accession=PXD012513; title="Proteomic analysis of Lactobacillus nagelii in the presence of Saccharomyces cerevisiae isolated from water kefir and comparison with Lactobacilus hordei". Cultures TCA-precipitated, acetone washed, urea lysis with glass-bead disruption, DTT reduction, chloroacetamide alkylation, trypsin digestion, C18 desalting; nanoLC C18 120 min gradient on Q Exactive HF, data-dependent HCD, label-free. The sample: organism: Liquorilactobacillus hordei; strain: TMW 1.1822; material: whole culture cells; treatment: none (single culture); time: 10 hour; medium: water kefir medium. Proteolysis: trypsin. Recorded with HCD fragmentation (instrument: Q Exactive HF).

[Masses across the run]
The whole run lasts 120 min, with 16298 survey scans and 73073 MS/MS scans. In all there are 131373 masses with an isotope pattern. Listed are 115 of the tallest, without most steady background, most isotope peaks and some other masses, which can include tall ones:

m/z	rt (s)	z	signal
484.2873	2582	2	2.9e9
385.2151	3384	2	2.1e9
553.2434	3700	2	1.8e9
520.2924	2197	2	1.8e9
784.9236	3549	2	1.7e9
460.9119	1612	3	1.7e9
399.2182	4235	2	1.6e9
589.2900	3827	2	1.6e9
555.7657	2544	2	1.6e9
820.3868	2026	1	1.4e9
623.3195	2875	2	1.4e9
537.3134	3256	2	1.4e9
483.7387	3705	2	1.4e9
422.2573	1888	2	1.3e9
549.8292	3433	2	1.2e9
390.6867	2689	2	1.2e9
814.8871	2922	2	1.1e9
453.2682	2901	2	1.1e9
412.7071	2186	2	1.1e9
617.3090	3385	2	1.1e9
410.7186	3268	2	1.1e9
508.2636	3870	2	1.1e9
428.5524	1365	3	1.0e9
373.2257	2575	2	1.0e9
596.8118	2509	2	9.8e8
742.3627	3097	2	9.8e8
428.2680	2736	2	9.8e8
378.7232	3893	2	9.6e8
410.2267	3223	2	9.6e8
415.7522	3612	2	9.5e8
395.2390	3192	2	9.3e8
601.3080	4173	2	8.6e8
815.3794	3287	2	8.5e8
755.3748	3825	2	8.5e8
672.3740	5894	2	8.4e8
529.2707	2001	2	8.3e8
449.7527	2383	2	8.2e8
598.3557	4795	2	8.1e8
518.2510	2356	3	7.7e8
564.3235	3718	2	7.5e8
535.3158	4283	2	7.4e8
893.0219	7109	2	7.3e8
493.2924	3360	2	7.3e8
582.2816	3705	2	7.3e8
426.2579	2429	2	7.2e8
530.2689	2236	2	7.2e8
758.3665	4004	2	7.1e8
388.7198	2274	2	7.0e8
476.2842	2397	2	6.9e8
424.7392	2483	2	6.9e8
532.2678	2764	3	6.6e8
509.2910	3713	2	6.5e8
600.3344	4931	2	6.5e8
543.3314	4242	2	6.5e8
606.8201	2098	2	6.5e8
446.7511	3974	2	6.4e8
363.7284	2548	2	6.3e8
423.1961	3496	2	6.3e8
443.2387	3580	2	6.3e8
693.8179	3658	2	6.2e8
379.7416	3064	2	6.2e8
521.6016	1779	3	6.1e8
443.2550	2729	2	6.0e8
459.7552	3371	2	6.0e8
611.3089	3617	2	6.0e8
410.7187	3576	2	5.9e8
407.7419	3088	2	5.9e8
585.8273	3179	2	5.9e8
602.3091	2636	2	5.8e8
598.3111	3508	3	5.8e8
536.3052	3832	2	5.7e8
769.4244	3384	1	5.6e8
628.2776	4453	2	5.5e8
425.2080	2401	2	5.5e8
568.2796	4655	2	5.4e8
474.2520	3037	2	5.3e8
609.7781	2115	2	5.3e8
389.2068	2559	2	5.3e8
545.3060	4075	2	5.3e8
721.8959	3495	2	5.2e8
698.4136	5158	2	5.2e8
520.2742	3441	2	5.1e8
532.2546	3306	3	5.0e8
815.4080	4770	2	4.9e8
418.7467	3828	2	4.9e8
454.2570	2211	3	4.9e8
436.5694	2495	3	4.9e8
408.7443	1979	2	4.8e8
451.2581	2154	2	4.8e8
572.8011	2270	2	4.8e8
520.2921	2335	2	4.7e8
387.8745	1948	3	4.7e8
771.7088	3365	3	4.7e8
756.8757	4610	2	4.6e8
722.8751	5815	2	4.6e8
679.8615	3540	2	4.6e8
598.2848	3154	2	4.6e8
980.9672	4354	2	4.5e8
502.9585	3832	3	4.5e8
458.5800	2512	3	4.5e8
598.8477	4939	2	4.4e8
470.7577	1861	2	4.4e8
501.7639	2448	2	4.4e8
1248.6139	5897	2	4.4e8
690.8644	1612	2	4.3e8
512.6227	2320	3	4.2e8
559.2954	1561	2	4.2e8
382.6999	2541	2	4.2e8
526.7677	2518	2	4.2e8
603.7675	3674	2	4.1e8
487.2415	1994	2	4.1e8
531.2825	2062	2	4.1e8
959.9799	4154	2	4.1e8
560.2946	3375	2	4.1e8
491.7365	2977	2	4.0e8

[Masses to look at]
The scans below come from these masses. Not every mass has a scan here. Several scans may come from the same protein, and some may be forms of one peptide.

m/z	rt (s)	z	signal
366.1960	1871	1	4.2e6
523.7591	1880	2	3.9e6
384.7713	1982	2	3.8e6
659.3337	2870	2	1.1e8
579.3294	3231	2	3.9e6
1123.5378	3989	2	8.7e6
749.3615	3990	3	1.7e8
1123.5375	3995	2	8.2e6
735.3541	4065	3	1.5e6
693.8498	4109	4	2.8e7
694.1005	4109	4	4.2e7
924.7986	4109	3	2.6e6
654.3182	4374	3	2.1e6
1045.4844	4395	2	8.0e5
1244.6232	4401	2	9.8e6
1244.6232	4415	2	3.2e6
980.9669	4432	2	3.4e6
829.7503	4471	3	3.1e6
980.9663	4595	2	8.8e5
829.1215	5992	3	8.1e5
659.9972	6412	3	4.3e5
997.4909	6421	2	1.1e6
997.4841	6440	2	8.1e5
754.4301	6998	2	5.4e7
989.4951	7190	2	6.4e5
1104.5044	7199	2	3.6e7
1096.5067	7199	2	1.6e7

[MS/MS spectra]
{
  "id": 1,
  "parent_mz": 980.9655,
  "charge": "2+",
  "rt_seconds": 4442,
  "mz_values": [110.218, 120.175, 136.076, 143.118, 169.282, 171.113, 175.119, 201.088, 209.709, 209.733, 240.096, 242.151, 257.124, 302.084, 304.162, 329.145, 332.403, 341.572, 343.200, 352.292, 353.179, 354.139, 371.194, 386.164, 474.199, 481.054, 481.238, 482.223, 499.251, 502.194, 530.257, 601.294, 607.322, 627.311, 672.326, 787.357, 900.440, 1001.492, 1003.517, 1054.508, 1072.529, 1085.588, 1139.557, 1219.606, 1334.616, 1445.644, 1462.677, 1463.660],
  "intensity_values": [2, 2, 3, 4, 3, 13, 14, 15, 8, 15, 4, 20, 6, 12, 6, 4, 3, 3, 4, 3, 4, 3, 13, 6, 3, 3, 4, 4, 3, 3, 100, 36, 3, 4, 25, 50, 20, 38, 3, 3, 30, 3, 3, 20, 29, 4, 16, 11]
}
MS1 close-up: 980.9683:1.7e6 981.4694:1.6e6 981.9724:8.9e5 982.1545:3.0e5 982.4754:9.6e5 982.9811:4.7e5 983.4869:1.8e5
Fragment assignments: y1 = 175.119; y2 = 304.162; y4 = 530.257; y5 = 601.294; y6 = 672.326; y7 = 787.357; y8 = 900.440; y9 = 1001.492; y10 = 1072.529; y11 = 1219.606; y12 = 1334.616; y13 = 1462.677; b2 = 171.113; b3 = 242.151; b4 = 371.194; b5 = 499.251; b6 = 627.311; y10-H2O = 1054.508; y13-NH3 = 1445.644; b4-H2O = 353.179; b5-H2O = 481.238; b5-NH3 = 482.223; a2 = 143.118; a4 = 343.200; AE internal = 201.088; QQ internal = 257.124; AEQ internal = 329.145; EQQ internal = 386.164
Best candidate: GLAEQQDFATIDAAPEER, probability 99%
Protein: Elongation factor Tu (tuf, A0A3S6QPR2, Liquorilactobacillus hordei)

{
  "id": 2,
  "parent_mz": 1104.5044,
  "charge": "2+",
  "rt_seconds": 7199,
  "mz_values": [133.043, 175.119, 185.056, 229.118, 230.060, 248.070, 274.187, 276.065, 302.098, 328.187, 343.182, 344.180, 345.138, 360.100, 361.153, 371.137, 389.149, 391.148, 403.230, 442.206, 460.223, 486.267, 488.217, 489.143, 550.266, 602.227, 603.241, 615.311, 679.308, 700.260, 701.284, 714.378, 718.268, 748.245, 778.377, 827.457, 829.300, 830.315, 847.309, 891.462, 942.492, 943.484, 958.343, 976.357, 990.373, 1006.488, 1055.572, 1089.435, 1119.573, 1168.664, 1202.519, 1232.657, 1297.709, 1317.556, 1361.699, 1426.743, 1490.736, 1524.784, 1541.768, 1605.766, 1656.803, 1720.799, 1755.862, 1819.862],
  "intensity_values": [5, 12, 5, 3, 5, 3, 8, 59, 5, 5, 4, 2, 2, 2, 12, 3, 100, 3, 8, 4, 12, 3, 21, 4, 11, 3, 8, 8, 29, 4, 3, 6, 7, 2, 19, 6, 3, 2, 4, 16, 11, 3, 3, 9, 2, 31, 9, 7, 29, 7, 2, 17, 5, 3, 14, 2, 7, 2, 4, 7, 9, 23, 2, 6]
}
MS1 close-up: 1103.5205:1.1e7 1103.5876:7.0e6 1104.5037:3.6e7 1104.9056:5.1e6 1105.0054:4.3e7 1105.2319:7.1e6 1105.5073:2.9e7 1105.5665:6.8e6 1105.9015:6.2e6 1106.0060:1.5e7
Fragment assignments: y1 = 175.119; y2 = 274.187; y3 = 403.230; y4 = 550.266; y5 = 679.308; y6 = 778.377; y7 = 891.462; y8 = 1006.488; y9 = 1119.573; y10 = 1232.657; y11 = 1361.699; y12 = 1490.736; y13 = 1605.766; y14 = 1720.799; y15 = 1819.862; b2 = 276.065; b3 = 389.149; b4 = 488.217; b5 = 603.241; b6 = 718.268; b7 = 847.309; b8 = 976.357; b9 = 1089.435; b10 = 1202.519; b11 = 1317.556; y4-CH4SO = 486.267; y5-CH4SO = 615.311; y6-CH4SO = 714.378; y7-CH4SO = 827.457; y8-CH4SO = 942.492; y9-CH4SO = 1055.572; y10-CH4SO = 1168.664; y12-CH4SO = 1426.743; y13-CH4SO = 1541.768; y14-CH4SO = 1656.803; y15-CH4SO = 1755.862; b3-H2O = 371.137; b6-H2O = 700.260; b7-H2O = 829.300; b8-H2O = 958.343; a1 = 133.043; a2 = 248.070; a3 = 361.153; a4 = 460.223; DL internal = 229.118; DLV internal = 328.187; DDEE internal = 489.143
Best candidate: C[Carbamidomethyl]DLVDDEELLDLVEM[Oxidation]EVR, probability 99%
Protein: Elongation factor Tu (tuf, A0A3S6QPR2, Liquorilactobacillus hordei)

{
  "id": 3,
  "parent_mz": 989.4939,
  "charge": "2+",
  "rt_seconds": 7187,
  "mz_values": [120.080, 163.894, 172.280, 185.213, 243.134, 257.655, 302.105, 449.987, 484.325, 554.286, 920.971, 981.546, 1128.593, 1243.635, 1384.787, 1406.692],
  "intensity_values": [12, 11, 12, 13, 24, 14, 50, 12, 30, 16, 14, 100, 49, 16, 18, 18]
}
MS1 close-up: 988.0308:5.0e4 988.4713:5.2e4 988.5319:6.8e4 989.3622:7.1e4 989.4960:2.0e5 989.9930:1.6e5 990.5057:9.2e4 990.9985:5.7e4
Fragment assignments: y4 = 484.325; y9 = 981.546; y10 = 1128.593; y11 = 1243.635; y12 = 1406.692; b2 = 243.134; b5-H2O = 554.286; F immonium = 120.080
Best candidate: ELLSEYDFPGDDIPVIR, probability 90%
Protein: Elongation factor Tu (tuf, A0A3S6QPR2, Liquorilactobacillus hordei)

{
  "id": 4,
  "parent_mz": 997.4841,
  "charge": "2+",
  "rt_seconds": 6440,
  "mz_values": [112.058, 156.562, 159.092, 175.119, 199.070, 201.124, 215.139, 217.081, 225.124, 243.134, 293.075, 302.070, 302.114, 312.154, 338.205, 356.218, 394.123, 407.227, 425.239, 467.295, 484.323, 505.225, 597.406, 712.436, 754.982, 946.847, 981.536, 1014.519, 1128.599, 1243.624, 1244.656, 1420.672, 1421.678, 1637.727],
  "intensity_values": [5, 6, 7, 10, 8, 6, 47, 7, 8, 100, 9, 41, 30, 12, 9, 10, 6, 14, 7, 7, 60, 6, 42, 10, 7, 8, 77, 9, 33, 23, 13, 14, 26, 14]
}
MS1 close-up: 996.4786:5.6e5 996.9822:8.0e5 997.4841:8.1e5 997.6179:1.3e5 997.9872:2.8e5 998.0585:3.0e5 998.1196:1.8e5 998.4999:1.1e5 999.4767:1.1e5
Fragment assignments: y1 = 175.119; y4 = 484.323; y5 = 597.406; y6 = 712.436; y9 = 981.536; b2 = 243.134; b3 = 356.218; y4-NH3 = 467.295; b2-H2O = 225.124; b3-H2O = 338.205; b4-H2O = 425.239; a2 = 215.139; SE-H2O internal = 199.070; LS internal = 201.124; SE internal = 217.081
Best candidate: ELLSEYDYPGDDIPVIR, probability 90%
Protein: a variant or close relative of Elongation factor Tu (tuf, A0A3S6QPR2, Liquorilactobacillus hordei)

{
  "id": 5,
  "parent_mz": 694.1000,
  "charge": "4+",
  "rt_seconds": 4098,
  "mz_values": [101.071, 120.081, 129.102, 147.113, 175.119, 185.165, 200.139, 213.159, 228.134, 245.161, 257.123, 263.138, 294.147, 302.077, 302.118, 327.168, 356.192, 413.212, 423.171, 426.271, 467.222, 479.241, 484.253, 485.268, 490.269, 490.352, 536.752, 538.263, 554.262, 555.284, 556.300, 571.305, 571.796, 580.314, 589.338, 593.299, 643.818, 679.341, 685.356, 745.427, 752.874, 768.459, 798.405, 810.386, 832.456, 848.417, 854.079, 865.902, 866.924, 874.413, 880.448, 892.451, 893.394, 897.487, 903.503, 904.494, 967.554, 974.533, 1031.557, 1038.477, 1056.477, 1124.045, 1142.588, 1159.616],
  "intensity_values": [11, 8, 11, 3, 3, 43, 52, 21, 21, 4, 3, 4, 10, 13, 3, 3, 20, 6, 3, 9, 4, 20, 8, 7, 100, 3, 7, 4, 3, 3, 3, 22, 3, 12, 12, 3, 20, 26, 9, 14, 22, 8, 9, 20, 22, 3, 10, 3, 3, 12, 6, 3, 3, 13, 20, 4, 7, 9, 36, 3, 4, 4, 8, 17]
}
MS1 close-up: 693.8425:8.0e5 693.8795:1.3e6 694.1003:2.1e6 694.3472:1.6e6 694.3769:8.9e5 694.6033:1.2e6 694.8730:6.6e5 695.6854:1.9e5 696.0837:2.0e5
Fragment assignments: y1 = 175.119; y8 2+ = 479.241; y9 2+ = 536.752; y10 2+ = 593.299; y11 2+ = 643.818; y12 2+ = 679.341; y13 2+ = 752.874; y14 2+ = 810.386; y15 2+ = 874.413; y18 2+ = 1038.477; y23 3+ = 854.079; b2 = 213.159; b8 = 768.459; y15-NH3 2+ = 865.902; a2 = 185.165; Q immonium = 101.071; F immonium = 120.081
Best candidate: VLADKGLAEQQDFATIDAAPEERER selected as M+1, probability 98%
Protein: Elongation factor Tu (tuf, A0A3S6QPR2, Liquorilactobacillus hordei)

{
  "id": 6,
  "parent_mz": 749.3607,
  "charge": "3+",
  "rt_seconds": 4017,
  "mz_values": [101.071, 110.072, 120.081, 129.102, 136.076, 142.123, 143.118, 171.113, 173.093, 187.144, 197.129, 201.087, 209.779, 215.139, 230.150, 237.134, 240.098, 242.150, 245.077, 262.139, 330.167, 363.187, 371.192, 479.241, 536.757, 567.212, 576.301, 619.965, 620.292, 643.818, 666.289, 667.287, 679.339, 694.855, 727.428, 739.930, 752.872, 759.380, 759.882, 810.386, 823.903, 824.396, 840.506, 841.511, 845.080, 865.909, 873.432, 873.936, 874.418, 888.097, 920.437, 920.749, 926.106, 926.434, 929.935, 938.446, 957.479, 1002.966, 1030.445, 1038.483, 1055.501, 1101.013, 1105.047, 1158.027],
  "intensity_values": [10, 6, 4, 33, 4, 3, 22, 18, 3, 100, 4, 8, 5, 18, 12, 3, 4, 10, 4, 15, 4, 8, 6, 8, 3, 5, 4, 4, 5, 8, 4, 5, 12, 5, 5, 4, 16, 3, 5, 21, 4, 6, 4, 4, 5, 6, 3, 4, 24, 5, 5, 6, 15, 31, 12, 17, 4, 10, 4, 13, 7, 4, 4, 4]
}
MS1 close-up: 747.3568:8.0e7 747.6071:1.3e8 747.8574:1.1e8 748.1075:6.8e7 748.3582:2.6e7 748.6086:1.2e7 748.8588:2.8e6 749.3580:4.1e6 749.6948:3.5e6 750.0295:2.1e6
Relative to scan 1, this peptide measures about 285.14 Da heavier. Shared peaks include scan 1's b2, b3 and b4. Shifted by that mass: scan 1's y6 to 957.479 (y8 here).
Fragment assignments: y8 = 957.479; y8 2+ = 479.241; y9 2+ = 536.757; y11 2+ = 643.818; y12 2+ = 679.339; y13 2+ = 752.872; y14 2+ = 810.386; y15 2+ = 874.418; y16 2+ = 938.446; y17 2+ = 1002.966; y18 2+ = 1038.483; b2 = 171.113; b3 = 242.150; b4 = 371.192; y15-NH3 2+ = 865.909; y16-NH3 2+ = 929.935; a2 = 143.118; TID internal = 330.167; Q immonium = 101.071; F immonium = 120.081
Best candidate: GLAEQQDFATIDAAPEERER, probability 99%
Protein: Elongation factor Tu (tuf, A0A3S6QPR2, Liquorilactobacillus hordei)

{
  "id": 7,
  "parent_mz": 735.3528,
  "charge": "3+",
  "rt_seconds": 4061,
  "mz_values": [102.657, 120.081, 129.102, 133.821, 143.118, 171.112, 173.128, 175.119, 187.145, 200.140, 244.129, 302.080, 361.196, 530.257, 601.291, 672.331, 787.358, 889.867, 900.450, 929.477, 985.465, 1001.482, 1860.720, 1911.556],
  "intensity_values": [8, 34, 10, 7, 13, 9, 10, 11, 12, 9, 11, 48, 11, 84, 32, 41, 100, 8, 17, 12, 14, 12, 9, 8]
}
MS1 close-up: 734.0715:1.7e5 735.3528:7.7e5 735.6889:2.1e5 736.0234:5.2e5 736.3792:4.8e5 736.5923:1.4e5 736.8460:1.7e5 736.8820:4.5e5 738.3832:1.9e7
Relative to scan 1, this peptide measures about 243.12 Da heavier. Recurring here: that scan's y1, y4, y5, y6, y7, y8 and y9.
Fragment assignments: y1 = 175.119; y4 = 530.257; y5 = 601.291; y6 = 672.331; y7 = 787.358; y8 = 900.450; y9 = 1001.482; b2 = 244.129; b9 = 985.465; GL-CO internal = 143.118; GL internal = 171.112; F immonium = 120.081
Best candidate: DKGLAEQQDFATIDAAPEER, probability 90%
Protein: Elongation factor Tu (tuf, A0A3S6QPR2, Liquorilactobacillus hordei)

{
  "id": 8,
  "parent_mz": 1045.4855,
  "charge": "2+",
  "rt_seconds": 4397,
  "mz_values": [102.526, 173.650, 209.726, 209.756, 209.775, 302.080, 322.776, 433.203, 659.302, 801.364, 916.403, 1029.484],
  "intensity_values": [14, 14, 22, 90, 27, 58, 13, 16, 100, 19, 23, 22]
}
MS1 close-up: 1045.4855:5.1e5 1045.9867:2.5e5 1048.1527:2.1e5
Relative to scan 1, the neutral mass is about 129.04 Da heavier. Moved by the same mass: that scan's y2 to 433.203 (y3 here), y4 to 659.302 (y5 here), y6 to 801.364 (y7 here), y7 to 916.403 (y8 here), y8 to 1029.484 (y9 here).
Fragment assignments: y3 = 433.203; y5 = 659.302; y7 = 801.364; y8 = 916.403; y9 = 1029.484
Best candidate: GLAEQQDFATIDAAPEERE, probability 90%
Protein: Elongation factor Tu (tuf, A0A3S6QPR2, Liquorilactobacillus hordei)

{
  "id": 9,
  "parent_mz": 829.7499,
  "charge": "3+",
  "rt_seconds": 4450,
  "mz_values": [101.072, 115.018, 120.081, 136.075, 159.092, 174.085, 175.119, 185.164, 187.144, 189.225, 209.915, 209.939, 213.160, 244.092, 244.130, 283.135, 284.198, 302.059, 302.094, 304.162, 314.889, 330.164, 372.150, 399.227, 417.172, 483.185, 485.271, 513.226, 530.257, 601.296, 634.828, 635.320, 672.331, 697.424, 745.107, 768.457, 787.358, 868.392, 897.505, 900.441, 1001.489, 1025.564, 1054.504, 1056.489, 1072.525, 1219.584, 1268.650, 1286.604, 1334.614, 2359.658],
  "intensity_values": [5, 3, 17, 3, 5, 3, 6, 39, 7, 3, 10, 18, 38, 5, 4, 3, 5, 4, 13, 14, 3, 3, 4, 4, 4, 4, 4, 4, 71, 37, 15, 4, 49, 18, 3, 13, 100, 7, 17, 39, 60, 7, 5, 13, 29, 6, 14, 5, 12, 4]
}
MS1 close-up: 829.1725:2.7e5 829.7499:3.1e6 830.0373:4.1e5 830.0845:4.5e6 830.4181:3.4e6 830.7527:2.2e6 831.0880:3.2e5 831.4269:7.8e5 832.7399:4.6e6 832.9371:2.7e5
Against scan 7, the neutral mass is about 283.19 Da heavier. The peaks in common include that scan's y1, y4, y5, y6, y7, y8 and y9. Shifted by that mass: that scan's b9 to 1268.650 (b12 here).
Fragment assignments: y1 = 175.119; y2 = 304.162; y4 = 530.257; y5 = 601.296; y6 = 672.331; y7 = 787.358; y8 = 900.441; y9 = 1001.489; y10 = 1072.525; y12 = 1334.614; b2 = 213.160; b3 = 284.198; b4 = 399.227; b7 = 697.424; b8 = 768.457; b9 = 897.505; b10 = 1025.564; b12 = 1268.650; b12 2+ = 634.828; y4-NH3 = 513.226; a2 = 185.164; QD internal = 244.092; DK internal = 244.130; TID internal = 330.164; QQD internal = 372.150; Q immonium = 101.072; F immonium = 120.081
Best candidate: VLADKGLAEQQDFATIDAAPEER, probability 99%
Protein: Elongation factor Tu (tuf, A0A3S6QPR2, Liquorilactobacillus hordei)

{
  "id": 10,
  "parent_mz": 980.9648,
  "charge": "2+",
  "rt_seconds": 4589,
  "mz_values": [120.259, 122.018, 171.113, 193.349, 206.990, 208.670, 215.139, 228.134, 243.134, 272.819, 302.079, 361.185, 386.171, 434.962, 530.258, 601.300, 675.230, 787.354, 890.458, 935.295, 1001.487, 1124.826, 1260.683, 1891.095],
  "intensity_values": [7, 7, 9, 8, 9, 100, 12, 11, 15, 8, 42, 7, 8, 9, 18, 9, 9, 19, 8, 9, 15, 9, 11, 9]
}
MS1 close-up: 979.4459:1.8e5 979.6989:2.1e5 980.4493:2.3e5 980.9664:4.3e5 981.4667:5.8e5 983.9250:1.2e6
Same precursor as scan 1, but 2 min later. The peaks in common include scan 1's b2, y4, y5, y7 and y9.
Fragment assignments: y4 = 530.258; y5 = 601.300; y7 = 787.354; y9 = 1001.487; b2 = 171.113
Best candidate: GLAEQQDFATIDAAPEER, probability 90%
Protein: Elongation factor Tu (tuf, A0A3S6QPR2, Liquorilactobacillus hordei)

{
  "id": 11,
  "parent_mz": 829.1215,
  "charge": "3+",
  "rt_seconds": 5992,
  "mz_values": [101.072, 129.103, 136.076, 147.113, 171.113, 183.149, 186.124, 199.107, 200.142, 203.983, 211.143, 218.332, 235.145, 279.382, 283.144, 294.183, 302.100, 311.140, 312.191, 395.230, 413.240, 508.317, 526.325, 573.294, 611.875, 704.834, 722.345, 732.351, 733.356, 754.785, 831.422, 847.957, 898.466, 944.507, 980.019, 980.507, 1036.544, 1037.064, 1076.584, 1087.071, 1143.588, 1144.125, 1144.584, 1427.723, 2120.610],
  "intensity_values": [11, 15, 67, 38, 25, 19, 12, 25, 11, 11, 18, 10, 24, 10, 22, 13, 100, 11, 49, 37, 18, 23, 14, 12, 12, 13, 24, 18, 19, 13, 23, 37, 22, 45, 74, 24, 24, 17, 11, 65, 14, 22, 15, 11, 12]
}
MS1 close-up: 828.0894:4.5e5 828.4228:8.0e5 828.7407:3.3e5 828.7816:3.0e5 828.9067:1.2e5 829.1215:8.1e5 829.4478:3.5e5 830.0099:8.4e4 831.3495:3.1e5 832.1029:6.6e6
Fragment assignments: y1 = 147.113; y10 = 1144.584; y15 2+ = 847.957; y16 2+ = 898.466; y17 2+ = 980.019; y18 2+ = 1036.544; y19 2+ = 1087.071; b2 = 199.107; b3 = 312.191; b4 = 413.240; b5 = 526.325; y1-H2O = 129.103; b3-H2O = 294.183; b4-H2O = 395.230; b5-H2O = 508.317; a2 = 171.113; PI-CO internal = 183.149; PI internal = 211.143; Q immonium = 101.072; Y immonium = 136.076
Best candidate: TPITLYTPSRPLPPFQAGDWVK selected as M+1, probability 90%
Protein: Allophanate hydrolase (BSQ49_01285, A0A3Q8CC38, Liquorilactobacillus hordei)

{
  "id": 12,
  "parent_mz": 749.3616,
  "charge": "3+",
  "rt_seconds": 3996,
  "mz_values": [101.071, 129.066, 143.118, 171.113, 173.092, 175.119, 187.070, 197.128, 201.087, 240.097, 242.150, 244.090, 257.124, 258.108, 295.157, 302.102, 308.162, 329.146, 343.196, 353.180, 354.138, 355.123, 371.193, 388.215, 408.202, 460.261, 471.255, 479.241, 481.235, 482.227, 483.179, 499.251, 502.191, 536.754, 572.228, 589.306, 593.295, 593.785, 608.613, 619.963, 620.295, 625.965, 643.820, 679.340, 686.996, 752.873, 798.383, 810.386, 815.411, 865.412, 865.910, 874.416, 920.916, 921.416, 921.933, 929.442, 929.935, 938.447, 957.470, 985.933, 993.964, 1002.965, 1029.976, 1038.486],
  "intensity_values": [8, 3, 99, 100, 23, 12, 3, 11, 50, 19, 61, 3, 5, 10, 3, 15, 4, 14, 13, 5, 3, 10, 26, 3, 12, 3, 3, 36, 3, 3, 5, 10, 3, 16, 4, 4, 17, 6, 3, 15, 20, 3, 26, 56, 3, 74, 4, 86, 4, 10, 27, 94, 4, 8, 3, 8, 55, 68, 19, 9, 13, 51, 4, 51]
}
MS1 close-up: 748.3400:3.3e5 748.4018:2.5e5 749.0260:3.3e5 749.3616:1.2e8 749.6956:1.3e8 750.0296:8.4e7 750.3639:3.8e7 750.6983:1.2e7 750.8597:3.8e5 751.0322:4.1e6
The same precursor as scan 6 and at about the same time. Recurring here: that scan's y11 2+, y12 2+, y13 2+, y14 2+, y15 2+, y16 2+, y17 2+ and y18 2+.
Fragment assignments: y1 = 175.119; y3 = 460.261; y4 = 589.306; y4 2+ = 295.157; y6 2+ = 408.202; y8 = 957.470; y8 2+ = 479.241; y9 2+ = 536.754; y10 2+ = 593.295; y11 2+ = 643.820; y12 2+ = 679.340; y13 2+ = 752.873; y14 2+ = 810.386; y15 2+ = 874.416; y16 2+ = 938.447; y17 2+ = 1002.965; y18 2+ = 1038.486; b2 = 171.113; b3 = 242.150; b4 = 371.193; b5 = 499.251; y15-H2O 2+ = 865.412; y15-NH3 2+ = 865.910; y16-H2O 2+ = 929.442; y16-NH3 2+ = 929.935; y17-H2O 2+ = 993.964; y18-NH3 2+ = 1029.976; b4-H2O = 353.180; b5-NH3 = 482.227; a2 = 143.118; a4 = 343.196; a5 = 471.255; AT internal = 173.092; DA internal = 187.070; AE internal = 201.087; EQ-H2O internal = 240.097; QD internal = 244.090; QQ internal = 257.124; EQ internal = 258.108; AEQ internal = 329.146; Q immonium = 101.071
Best candidate: GLAEQQDFATIDAAPEERER, probability 99%
Protein: Elongation factor Tu (tuf, A0A3S6QPR2, Liquorilactobacillus hordei)

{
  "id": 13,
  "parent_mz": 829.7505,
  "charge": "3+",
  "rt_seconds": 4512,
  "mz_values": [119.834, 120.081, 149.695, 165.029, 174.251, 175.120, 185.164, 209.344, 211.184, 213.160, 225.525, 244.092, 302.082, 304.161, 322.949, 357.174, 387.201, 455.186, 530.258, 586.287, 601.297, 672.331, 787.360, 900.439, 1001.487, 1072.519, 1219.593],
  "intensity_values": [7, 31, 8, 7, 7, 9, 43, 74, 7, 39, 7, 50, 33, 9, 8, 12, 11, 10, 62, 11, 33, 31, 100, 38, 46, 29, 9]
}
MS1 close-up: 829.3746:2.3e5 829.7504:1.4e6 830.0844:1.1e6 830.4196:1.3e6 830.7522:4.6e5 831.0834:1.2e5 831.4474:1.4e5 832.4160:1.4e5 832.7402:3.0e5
Same precursor as scan 9. Recurring here: that scan's y2, y4, y5, y6, y7, y8, y9 and y10.
Fragment assignments: y1 = 175.120; y2 = 304.161; y4 = 530.258; y5 = 601.297; y6 = 672.331; y7 = 787.360; y8 = 900.439; y9 = 1001.487; y10 = 1072.519; y11 = 1219.593; b2 = 213.160; a2 = 185.164; QD internal = 244.092; F immonium = 120.081
Best candidate: VLADKGLAEQQDFATIDAAPEER, probability 99%
Protein: Elongation factor Tu (tuf, A0A3S6QPR2, Liquorilactobacillus hordei)

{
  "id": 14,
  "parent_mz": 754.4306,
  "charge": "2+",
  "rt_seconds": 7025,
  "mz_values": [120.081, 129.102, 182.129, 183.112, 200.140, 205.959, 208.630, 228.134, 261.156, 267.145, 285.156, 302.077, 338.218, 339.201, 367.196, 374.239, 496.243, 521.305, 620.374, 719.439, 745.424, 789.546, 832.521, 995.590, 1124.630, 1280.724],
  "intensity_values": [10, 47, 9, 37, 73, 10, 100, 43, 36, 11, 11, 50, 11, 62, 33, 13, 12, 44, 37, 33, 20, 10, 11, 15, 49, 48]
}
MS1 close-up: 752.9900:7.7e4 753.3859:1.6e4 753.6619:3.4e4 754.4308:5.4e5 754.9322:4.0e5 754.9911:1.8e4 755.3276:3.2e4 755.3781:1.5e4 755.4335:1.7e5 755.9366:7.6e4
Fragment assignments: y2 = 261.156; y3 = 374.239; y4 = 521.305; y5 = 620.374; y6 = 719.439; y7 = 832.521; y8 = 995.590; y9 = 1124.630; y11 = 1280.724; b2 = 228.134; b3 = 285.156; y1-H2O = 129.102; b3-H2O = 267.145; b4-NH3 = 367.196; b5-NH3 = 496.243; a2 = 200.140; prec-H2O 2+ = 745.424; F immonium = 120.081
Best candidate: QVGVEYLVVFLNK, probability 99%
Protein: Elongation factor Tu (tuf, A0A3S6QPR2, Liquorilactobacillus hordei)

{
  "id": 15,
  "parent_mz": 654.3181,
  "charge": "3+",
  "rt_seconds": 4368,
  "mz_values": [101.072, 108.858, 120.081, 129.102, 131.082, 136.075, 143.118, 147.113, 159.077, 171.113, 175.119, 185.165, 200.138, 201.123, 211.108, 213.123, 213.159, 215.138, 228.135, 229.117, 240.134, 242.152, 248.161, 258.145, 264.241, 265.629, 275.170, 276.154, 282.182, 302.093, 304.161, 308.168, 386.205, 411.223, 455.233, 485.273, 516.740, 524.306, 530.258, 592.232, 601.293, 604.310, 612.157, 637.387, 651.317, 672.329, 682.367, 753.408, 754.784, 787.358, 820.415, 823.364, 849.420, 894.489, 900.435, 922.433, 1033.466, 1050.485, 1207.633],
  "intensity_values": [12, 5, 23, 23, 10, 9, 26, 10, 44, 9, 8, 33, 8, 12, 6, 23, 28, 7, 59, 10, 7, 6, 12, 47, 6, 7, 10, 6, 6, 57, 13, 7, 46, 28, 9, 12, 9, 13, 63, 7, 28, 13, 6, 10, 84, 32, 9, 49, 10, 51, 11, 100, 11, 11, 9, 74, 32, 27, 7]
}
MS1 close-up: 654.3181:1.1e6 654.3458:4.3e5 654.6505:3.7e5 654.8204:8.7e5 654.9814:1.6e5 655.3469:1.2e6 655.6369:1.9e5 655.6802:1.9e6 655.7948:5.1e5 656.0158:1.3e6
Same neutral mass as scan 1, at another charge. Recurring here: that scan's b3, y1, y2, y4, y5, y6, y7 and y8.
Fragment assignments: y1 = 175.119; y2 = 304.161; y4 = 530.258; y4 2+ = 265.629; y5 = 601.293; y6 = 672.329; y7 = 787.358; y8 = 900.435; b2 = 171.113; b3 = 242.152; a2 = 143.118; AAP internal = 240.134; Q immonium = 101.072; F immonium = 120.081
Best candidate: GLAEQQDFATIDAAPEER, probability 90%
Protein: Elongation factor Tu (tuf, A0A3S6QPR2, Liquorilactobacillus hordei)

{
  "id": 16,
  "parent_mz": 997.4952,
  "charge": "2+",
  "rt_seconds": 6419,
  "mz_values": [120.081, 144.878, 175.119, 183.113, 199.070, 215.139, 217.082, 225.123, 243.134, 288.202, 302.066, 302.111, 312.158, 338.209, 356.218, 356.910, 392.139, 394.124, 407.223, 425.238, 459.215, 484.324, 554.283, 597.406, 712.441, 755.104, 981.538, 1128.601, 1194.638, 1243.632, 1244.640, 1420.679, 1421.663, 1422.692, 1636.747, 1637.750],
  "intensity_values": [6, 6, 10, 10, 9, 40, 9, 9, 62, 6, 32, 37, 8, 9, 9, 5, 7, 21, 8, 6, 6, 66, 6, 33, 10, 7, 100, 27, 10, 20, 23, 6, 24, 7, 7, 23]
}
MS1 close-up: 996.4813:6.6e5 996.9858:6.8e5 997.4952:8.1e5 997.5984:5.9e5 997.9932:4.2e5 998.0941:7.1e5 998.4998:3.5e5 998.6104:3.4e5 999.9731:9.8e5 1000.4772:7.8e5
The same precursor as scan 4 and at about the same time. Shared peaks include scan 4's b2, b3, y1, y4, y5, y6 and y9.
Fragment assignments: y1 = 175.119; y2 = 288.202; y4 = 484.324; y5 = 597.406; y6 = 712.441; y9 = 981.538; y12 = 1422.692; b2 = 243.134; b3 = 356.218; b2-H2O = 225.123; b3-H2O = 338.209; b4-H2O = 425.238; b5-H2O = 554.283; a2 = 215.139; SE-H2O internal = 199.070; SE internal = 217.082
Best candidate: ELLSEYDYPGDDIPVIR, probability 99%
Protein: a variant or close relative of Elongation factor Tu (tuf, A0A3S6QPR2, Liquorilactobacillus hordei)

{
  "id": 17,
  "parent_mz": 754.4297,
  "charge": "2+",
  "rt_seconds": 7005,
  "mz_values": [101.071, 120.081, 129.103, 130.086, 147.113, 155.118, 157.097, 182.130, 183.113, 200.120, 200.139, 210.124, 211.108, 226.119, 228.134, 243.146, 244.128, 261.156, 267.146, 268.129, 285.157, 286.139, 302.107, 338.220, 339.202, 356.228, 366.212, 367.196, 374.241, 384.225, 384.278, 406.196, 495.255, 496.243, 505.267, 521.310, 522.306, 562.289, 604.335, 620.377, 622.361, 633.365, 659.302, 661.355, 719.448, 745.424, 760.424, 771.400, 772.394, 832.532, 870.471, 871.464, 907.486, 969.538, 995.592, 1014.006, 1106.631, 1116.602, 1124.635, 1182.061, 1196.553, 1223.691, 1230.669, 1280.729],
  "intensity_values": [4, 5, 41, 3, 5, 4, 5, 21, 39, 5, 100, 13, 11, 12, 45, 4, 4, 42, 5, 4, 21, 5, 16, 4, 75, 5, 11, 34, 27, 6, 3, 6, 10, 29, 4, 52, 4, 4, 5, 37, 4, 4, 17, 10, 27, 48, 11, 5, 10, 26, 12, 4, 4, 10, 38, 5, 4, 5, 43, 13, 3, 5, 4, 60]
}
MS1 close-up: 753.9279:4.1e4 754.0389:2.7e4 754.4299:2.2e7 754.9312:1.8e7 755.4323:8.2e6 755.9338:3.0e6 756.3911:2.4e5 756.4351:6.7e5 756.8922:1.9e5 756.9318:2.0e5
The same precursor as scan 14 and at about the same time. The peaks in common include scan 14's y3, y4, y5, y6, y7, y8, y9 and y11.
Fragment assignments: y1 = 147.113; y2 = 261.156; y3 = 374.241; y4 = 521.310; y5 = 620.377; y6 = 719.448; y7 = 832.532; y8 = 995.592; y9 = 1124.635; y11 = 1280.729; b2 = 228.134; b3 = 285.157; b4 = 384.225; y1-H2O = 129.103; y1-NH3 = 130.086; y2-H2O = 243.146; y2-NH3 = 244.128; y3-H2O = 356.228; y9-H2O = 1106.631; b2-H2O = 210.124; b2-NH3 = 211.108; b3-H2O = 267.146; b3-NH3 = 268.129; b4-H2O = 366.212; b4-NH3 = 367.196; b5-H2O = 495.255; b5-NH3 = 496.243; b6-NH3 = 659.302; b7-H2O = 771.400; b7-NH3 = 772.394; b8-H2O = 870.471; b8-NH3 = 871.464; b9-H2O = 969.538; b10-H2O = 1116.602; b11-NH3 = 1230.669; a1 = 101.071; a2 = 200.139; prec-H2O 2+ = 745.424; VG internal = 157.097; GVE internal = 286.139; EYL internal = 406.196; VEYL internal = 505.267; F immonium = 120.081
Best candidate: QVGVEYLVVFLNK, probability 99%
Protein: Elongation factor Tu (tuf, A0A3S6QPR2, Liquorilactobacillus hordei)

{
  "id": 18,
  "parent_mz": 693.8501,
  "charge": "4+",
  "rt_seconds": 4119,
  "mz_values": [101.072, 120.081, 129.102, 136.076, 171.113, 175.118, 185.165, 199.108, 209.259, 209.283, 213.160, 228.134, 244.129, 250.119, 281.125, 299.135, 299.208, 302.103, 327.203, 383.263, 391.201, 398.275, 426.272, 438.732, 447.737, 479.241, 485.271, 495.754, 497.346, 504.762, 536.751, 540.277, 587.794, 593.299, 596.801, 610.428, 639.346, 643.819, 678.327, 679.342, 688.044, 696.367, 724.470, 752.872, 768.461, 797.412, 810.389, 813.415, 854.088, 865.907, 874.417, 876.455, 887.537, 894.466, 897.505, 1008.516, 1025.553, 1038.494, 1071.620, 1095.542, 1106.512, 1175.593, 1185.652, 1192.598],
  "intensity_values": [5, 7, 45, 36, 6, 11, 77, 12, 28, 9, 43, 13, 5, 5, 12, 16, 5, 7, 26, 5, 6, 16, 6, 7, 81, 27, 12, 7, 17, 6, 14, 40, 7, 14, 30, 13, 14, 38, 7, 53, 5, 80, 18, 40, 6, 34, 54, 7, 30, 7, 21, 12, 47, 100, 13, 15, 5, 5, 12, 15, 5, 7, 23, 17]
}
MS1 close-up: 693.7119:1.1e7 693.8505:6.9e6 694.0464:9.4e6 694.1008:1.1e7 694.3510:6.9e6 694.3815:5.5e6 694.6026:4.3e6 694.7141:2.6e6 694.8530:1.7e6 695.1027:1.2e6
Against scan 9, the neutral mass is about 285.14 Da heavier. Shared peaks include that scan's b2, b8, b9, b10 and y1.
Fragment assignments: y1 = 175.118; y8 2+ = 479.241; y9 2+ = 536.751; y10 2+ = 593.299; y11 2+ = 643.819; y12 2+ = 679.342; y13 2+ = 752.872; y14 2+ = 810.389; y15 2+ = 874.417; y18 2+ = 1038.494; y23 3+ = 854.088; b2 = 213.160; b8 = 768.461; b9 = 897.505; b10 = 1025.553; y15-NH3 2+ = 865.907; a2 = 185.165; Q immonium = 101.072; F immonium = 120.081
Best candidate: VLADKGLAEQQDFATIDAAPEERER, probability 99%
Protein: Elongation factor Tu (tuf, A0A3S6QPR2, Liquorilactobacillus hordei)
Probably co-isolated: VKAVVLNYPSNPTGVTYTR, charge 3, m/z 693.71; its peaks: b3 = 299.208; b4 = 398.275; b5 = 497.346; y4 = 540.277; b6 = 610.428; y5 = 639.346; y6 = 696.367; b7 = 724.470; y7 = 797.412; b8 = 887.537; y8 = 894.466; y9 = 1008.516; b10 = 1071.620; y10 = 1095.542; y11 = 1192.598

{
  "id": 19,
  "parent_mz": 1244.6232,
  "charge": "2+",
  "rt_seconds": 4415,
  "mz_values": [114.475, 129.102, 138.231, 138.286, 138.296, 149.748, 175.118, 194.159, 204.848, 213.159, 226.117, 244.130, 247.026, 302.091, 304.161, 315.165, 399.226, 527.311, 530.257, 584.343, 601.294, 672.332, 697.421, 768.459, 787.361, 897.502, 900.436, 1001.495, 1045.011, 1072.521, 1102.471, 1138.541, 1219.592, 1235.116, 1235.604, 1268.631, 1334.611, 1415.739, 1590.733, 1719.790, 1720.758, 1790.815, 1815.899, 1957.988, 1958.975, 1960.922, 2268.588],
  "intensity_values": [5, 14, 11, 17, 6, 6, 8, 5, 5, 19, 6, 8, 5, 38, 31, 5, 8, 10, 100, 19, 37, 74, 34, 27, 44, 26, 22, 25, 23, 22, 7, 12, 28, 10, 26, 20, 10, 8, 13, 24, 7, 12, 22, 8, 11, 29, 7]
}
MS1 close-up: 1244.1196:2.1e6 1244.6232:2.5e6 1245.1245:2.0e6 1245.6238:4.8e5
Fragment assignments: y1 = 175.118; y2 = 304.161; y4 = 530.257; y5 = 601.294; y6 = 672.332; y7 = 787.361; y8 = 900.436; y9 = 1001.495; y10 = 1072.521; y11 = 1219.592; y12 = 1334.611; y14 = 1590.733; y15 = 1719.790; y16 = 1790.815; y18 = 1960.922; y19 2+ = 1045.011; b2 = 213.159; b4 = 399.226; b5 = 527.311; b6 = 584.343; b7 = 697.421; b8 = 768.459; b9 = 897.502; b12 = 1268.631; b13 = 1415.739; b17 = 1815.899; b19 = 1957.988; prec-H2O 2+ = 1235.116; prec-NH3 2+ = 1235.604; DK internal = 244.130; ADK internal = 315.165; b19 isotope = 1958.975
Best candidate: VLADKGLAEQQDFATIDAAPEER selected as M+1, probability 99%
Protein: Elongation factor Tu (tuf, A0A3S6QPR2, Liquorilactobacillus hordei)

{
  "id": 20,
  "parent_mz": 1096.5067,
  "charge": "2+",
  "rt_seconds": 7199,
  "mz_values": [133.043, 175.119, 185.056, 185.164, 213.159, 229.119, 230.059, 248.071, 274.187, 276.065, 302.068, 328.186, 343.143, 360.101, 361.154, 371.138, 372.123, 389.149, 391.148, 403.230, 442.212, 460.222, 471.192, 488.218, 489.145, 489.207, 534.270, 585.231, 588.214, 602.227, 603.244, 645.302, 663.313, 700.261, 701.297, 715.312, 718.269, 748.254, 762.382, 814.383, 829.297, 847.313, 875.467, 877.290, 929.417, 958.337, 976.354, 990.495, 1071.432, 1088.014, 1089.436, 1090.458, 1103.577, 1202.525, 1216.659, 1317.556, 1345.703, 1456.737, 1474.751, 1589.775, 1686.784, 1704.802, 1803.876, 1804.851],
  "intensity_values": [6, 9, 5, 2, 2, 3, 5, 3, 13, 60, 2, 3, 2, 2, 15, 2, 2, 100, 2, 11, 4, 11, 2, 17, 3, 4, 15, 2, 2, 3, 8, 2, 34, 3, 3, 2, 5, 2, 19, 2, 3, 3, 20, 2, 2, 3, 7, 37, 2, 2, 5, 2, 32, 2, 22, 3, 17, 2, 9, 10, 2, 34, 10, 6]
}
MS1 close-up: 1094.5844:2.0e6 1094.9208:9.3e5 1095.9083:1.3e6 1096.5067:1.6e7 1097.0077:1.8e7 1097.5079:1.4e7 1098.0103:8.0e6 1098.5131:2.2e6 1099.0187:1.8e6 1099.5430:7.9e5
Against scan 2, the neutral mass is about 16.00 Da lighter. Recurring here: scan 2's b7, b8, b9, b10, b11, y1, y2 and y3. Shifted by that mass: scan 2's y4 to 534.270, y5 to 663.313, y6 to 762.382, y7 to 875.467, y8 to 990.495.
Fragment assignments: y1 = 175.119; y2 = 274.187; y3 = 403.230; y4 = 534.270; y5 = 663.313; y6 = 762.382; y7 = 875.467; y8 = 990.495; y9 = 1103.577; y10 = 1216.659; y11 = 1345.703; y12 = 1474.751; y13 = 1589.775; y14 = 1704.802; y15 = 1803.876; b2 = 276.065; b3 = 389.149; b4 = 488.218; b5 = 603.244; b6 = 718.269; b7 = 847.313; b8 = 976.354; b9 = 1089.436; b10 = 1202.525; b11 = 1317.556; y5-H2O = 645.302; y12-H2O = 1456.737; y14-H2O = 1686.784; b3-H2O = 371.138; b5-H2O = 585.231; b6-H2O = 700.261; b7-H2O = 829.297; b9-H2O = 1071.432; a1 = 133.043; a2 = 248.071; a3 = 361.154; a4 = 460.222; LV-CO internal = 185.164; LV internal = 213.159; DL internal = 229.119; DLV internal = 328.186; DDE internal = 360.101; DDEE internal = 489.145
Best candidate: C[Carbamidomethyl]DLVDDEELLDLVEMEVR, probability 99%
Protein: Elongation factor Tu (tuf, A0A3S6QPR2, Liquorilactobacillus hordei)

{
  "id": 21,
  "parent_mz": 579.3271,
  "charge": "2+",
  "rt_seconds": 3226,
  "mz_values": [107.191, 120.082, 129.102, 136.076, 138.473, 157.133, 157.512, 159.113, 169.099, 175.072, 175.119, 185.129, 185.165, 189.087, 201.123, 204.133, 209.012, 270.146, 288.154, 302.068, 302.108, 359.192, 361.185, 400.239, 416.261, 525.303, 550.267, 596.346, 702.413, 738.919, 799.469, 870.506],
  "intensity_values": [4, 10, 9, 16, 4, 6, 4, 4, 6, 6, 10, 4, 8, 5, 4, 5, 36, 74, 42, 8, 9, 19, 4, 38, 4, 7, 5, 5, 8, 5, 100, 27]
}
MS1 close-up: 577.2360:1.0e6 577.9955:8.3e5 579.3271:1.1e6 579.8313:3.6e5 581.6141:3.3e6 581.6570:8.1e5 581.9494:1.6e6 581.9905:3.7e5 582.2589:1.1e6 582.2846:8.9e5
Fragment assignments: y2 = 204.133; y8 = 702.413; y9 = 799.469; y9 2+ = 400.239; y10 = 870.506; b2 = 175.072; b3 = 288.154; b4 = 359.192; y1-H2O = 129.102; b3-H2O = 270.146; IA-CO internal = 157.133; AP internal = 169.099; IA internal = 185.129; SI internal = 201.123; PGSVAI internal = 525.303
Best candidate: SSIAPGSVAIAGK, probability 90%
Protein: Allophanate hydrolase (BSQ49_01285, A0A3Q8CC38, Liquorilactobacillus hordei)

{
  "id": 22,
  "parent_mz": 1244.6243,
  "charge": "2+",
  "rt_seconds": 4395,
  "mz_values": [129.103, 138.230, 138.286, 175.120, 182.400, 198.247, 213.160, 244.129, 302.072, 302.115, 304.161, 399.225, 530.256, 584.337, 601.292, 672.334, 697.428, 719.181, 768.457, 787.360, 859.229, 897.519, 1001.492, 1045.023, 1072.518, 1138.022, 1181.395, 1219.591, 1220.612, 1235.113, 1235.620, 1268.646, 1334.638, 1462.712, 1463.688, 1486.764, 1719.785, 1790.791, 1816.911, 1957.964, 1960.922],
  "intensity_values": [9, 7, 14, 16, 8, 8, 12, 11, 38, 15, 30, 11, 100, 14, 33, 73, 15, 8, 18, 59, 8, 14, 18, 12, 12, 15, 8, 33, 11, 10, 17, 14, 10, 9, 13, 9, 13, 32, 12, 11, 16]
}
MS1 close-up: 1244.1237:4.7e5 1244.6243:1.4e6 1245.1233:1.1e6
Fragment assignments: y1 = 175.120; y2 = 304.161; y4 = 530.256; y5 = 601.292; y6 = 672.334; y7 = 787.360; y9 = 1001.492; y10 = 1072.518; y11 = 1219.591; y12 = 1334.638; y15 = 1719.785; y16 = 1790.791; y18 = 1960.922; y19 2+ = 1045.023; b2 = 213.160; b4 = 399.225; b6 = 584.337; b7 = 697.428; b8 = 768.457; b9 = 897.519; b12 = 1268.646; b14 = 1486.764; b19 = 1957.964; prec-H2O 2+ = 1235.113; prec-NH3 2+ = 1235.620; DK internal = 244.129
Best candidate: VLADKGLAEQQDFATIDAAPEER selected as M+1, probability 99%
Protein: Elongation factor Tu (tuf, A0A3S6QPR2, Liquorilactobacillus hordei)

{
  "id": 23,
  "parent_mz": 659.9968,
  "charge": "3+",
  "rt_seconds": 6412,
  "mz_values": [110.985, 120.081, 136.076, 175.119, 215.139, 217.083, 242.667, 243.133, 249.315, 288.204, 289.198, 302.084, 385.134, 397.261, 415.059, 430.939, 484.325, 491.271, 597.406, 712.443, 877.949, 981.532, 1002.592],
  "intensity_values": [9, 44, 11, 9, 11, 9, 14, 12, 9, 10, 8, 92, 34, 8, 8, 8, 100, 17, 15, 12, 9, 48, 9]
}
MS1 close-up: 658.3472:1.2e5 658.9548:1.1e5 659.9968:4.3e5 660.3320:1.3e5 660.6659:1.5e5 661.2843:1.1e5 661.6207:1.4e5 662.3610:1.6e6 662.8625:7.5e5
The same neutral mass as scan 3, at another charge, but 13 min earlier. Shared peaks include scan 3's b2, y4 and y9.
Fragment assignments: y1 = 175.119; y2 = 288.204; y4 = 484.325; y4 2+ = 242.667; y5 = 597.406; y6 = 712.443; y9 = 981.532; y9 2+ = 491.271; b2 = 243.133; a2 = 215.139; SE internal = 217.083; PGDD internal = 385.134; F immonium = 120.081; Y immonium = 136.076
Best candidate: ELLSEYDFPGDDIPVIR, probability 90%
Protein: Elongation factor Tu (tuf, A0A3S6QPR2, Liquorilactobacillus hordei)

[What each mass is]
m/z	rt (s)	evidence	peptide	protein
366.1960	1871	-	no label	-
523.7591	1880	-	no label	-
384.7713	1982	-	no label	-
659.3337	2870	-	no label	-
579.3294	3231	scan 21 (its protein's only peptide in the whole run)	SSIAPGSVAIAGK	Allophanate hydrolase (A0A3Q8CC38) (rests on one peptide)
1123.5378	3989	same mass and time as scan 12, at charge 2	GLAEQQDFATIDAAPEERER	tuf
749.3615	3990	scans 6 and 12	GLAEQQDFATIDAAPEERER	tuf
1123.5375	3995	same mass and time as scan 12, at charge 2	GLAEQQDFATIDAAPEERER	tuf
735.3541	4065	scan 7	DKGLAEQQDFATIDAAPEER	tuf
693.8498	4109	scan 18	VLADKGLAEQQDFATIDAAPEERER	tuf
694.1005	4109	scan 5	VLADKGLAEQQDFATIDAAPEERER selected as M+1	tuf
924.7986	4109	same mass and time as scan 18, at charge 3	VLADKGLAEQQDFATIDAAPEERER	tuf
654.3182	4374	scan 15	GLAEQQDFATIDAAPEER	tuf
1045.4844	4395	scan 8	GLAEQQDFATIDAAPEERE	tuf
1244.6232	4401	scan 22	VLADKGLAEQQDFATIDAAPEER selected as M+1	tuf
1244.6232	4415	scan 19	VLADKGLAEQQDFATIDAAPEER selected as M+1	tuf
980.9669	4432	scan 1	GLAEQQDFATIDAAPEER	tuf
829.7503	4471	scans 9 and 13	VLADKGLAEQQDFATIDAAPEER	tuf
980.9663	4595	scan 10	GLAEQQDFATIDAAPEER	tuf
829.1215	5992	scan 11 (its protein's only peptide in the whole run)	TPITLYTPSRPLPPFQAGDWVK selected as M+1	Allophanate hydrolase (A0A3Q8CC38) (rests on one peptide)
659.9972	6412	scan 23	ELLSEYDFPGDDIPVIR	tuf
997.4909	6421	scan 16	ELLSEYDYPGDDIPVIR	a variant or close relative of tuf
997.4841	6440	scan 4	ELLSEYDYPGDDIPVIR	a variant or close relative of tuf
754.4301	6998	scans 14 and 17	QVGVEYLVVFLNK	tuf
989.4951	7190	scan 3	ELLSEYDFPGDDIPVIR	tuf
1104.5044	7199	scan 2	C[Carbamidomethyl]DLVDDEELLDLVEM[Oxidation]EVR	tuf
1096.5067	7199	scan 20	C[Carbamidomethyl]DLVDDEELLDLVEMEVR	tuf

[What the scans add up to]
- Scans 1, 2, 3, 4, 5, 6, 7, 8, 9, 10, 12, 13, 14, 15, 16, 17, 18, 19, 20, 22 and 23: 10 peptides of Elongation factor Tu (tuf, A0A3S6QPR2, Liquorilactobacillus hordei) or of its close relatives.
- Scans 11 and 21: 2 peptides of Allophanate hydrolase (BSQ49_01285, A0A3Q8CC38, Liquorilactobacillus hordei). These scans cover residues 162-174 and 193-214 of its 242 residues.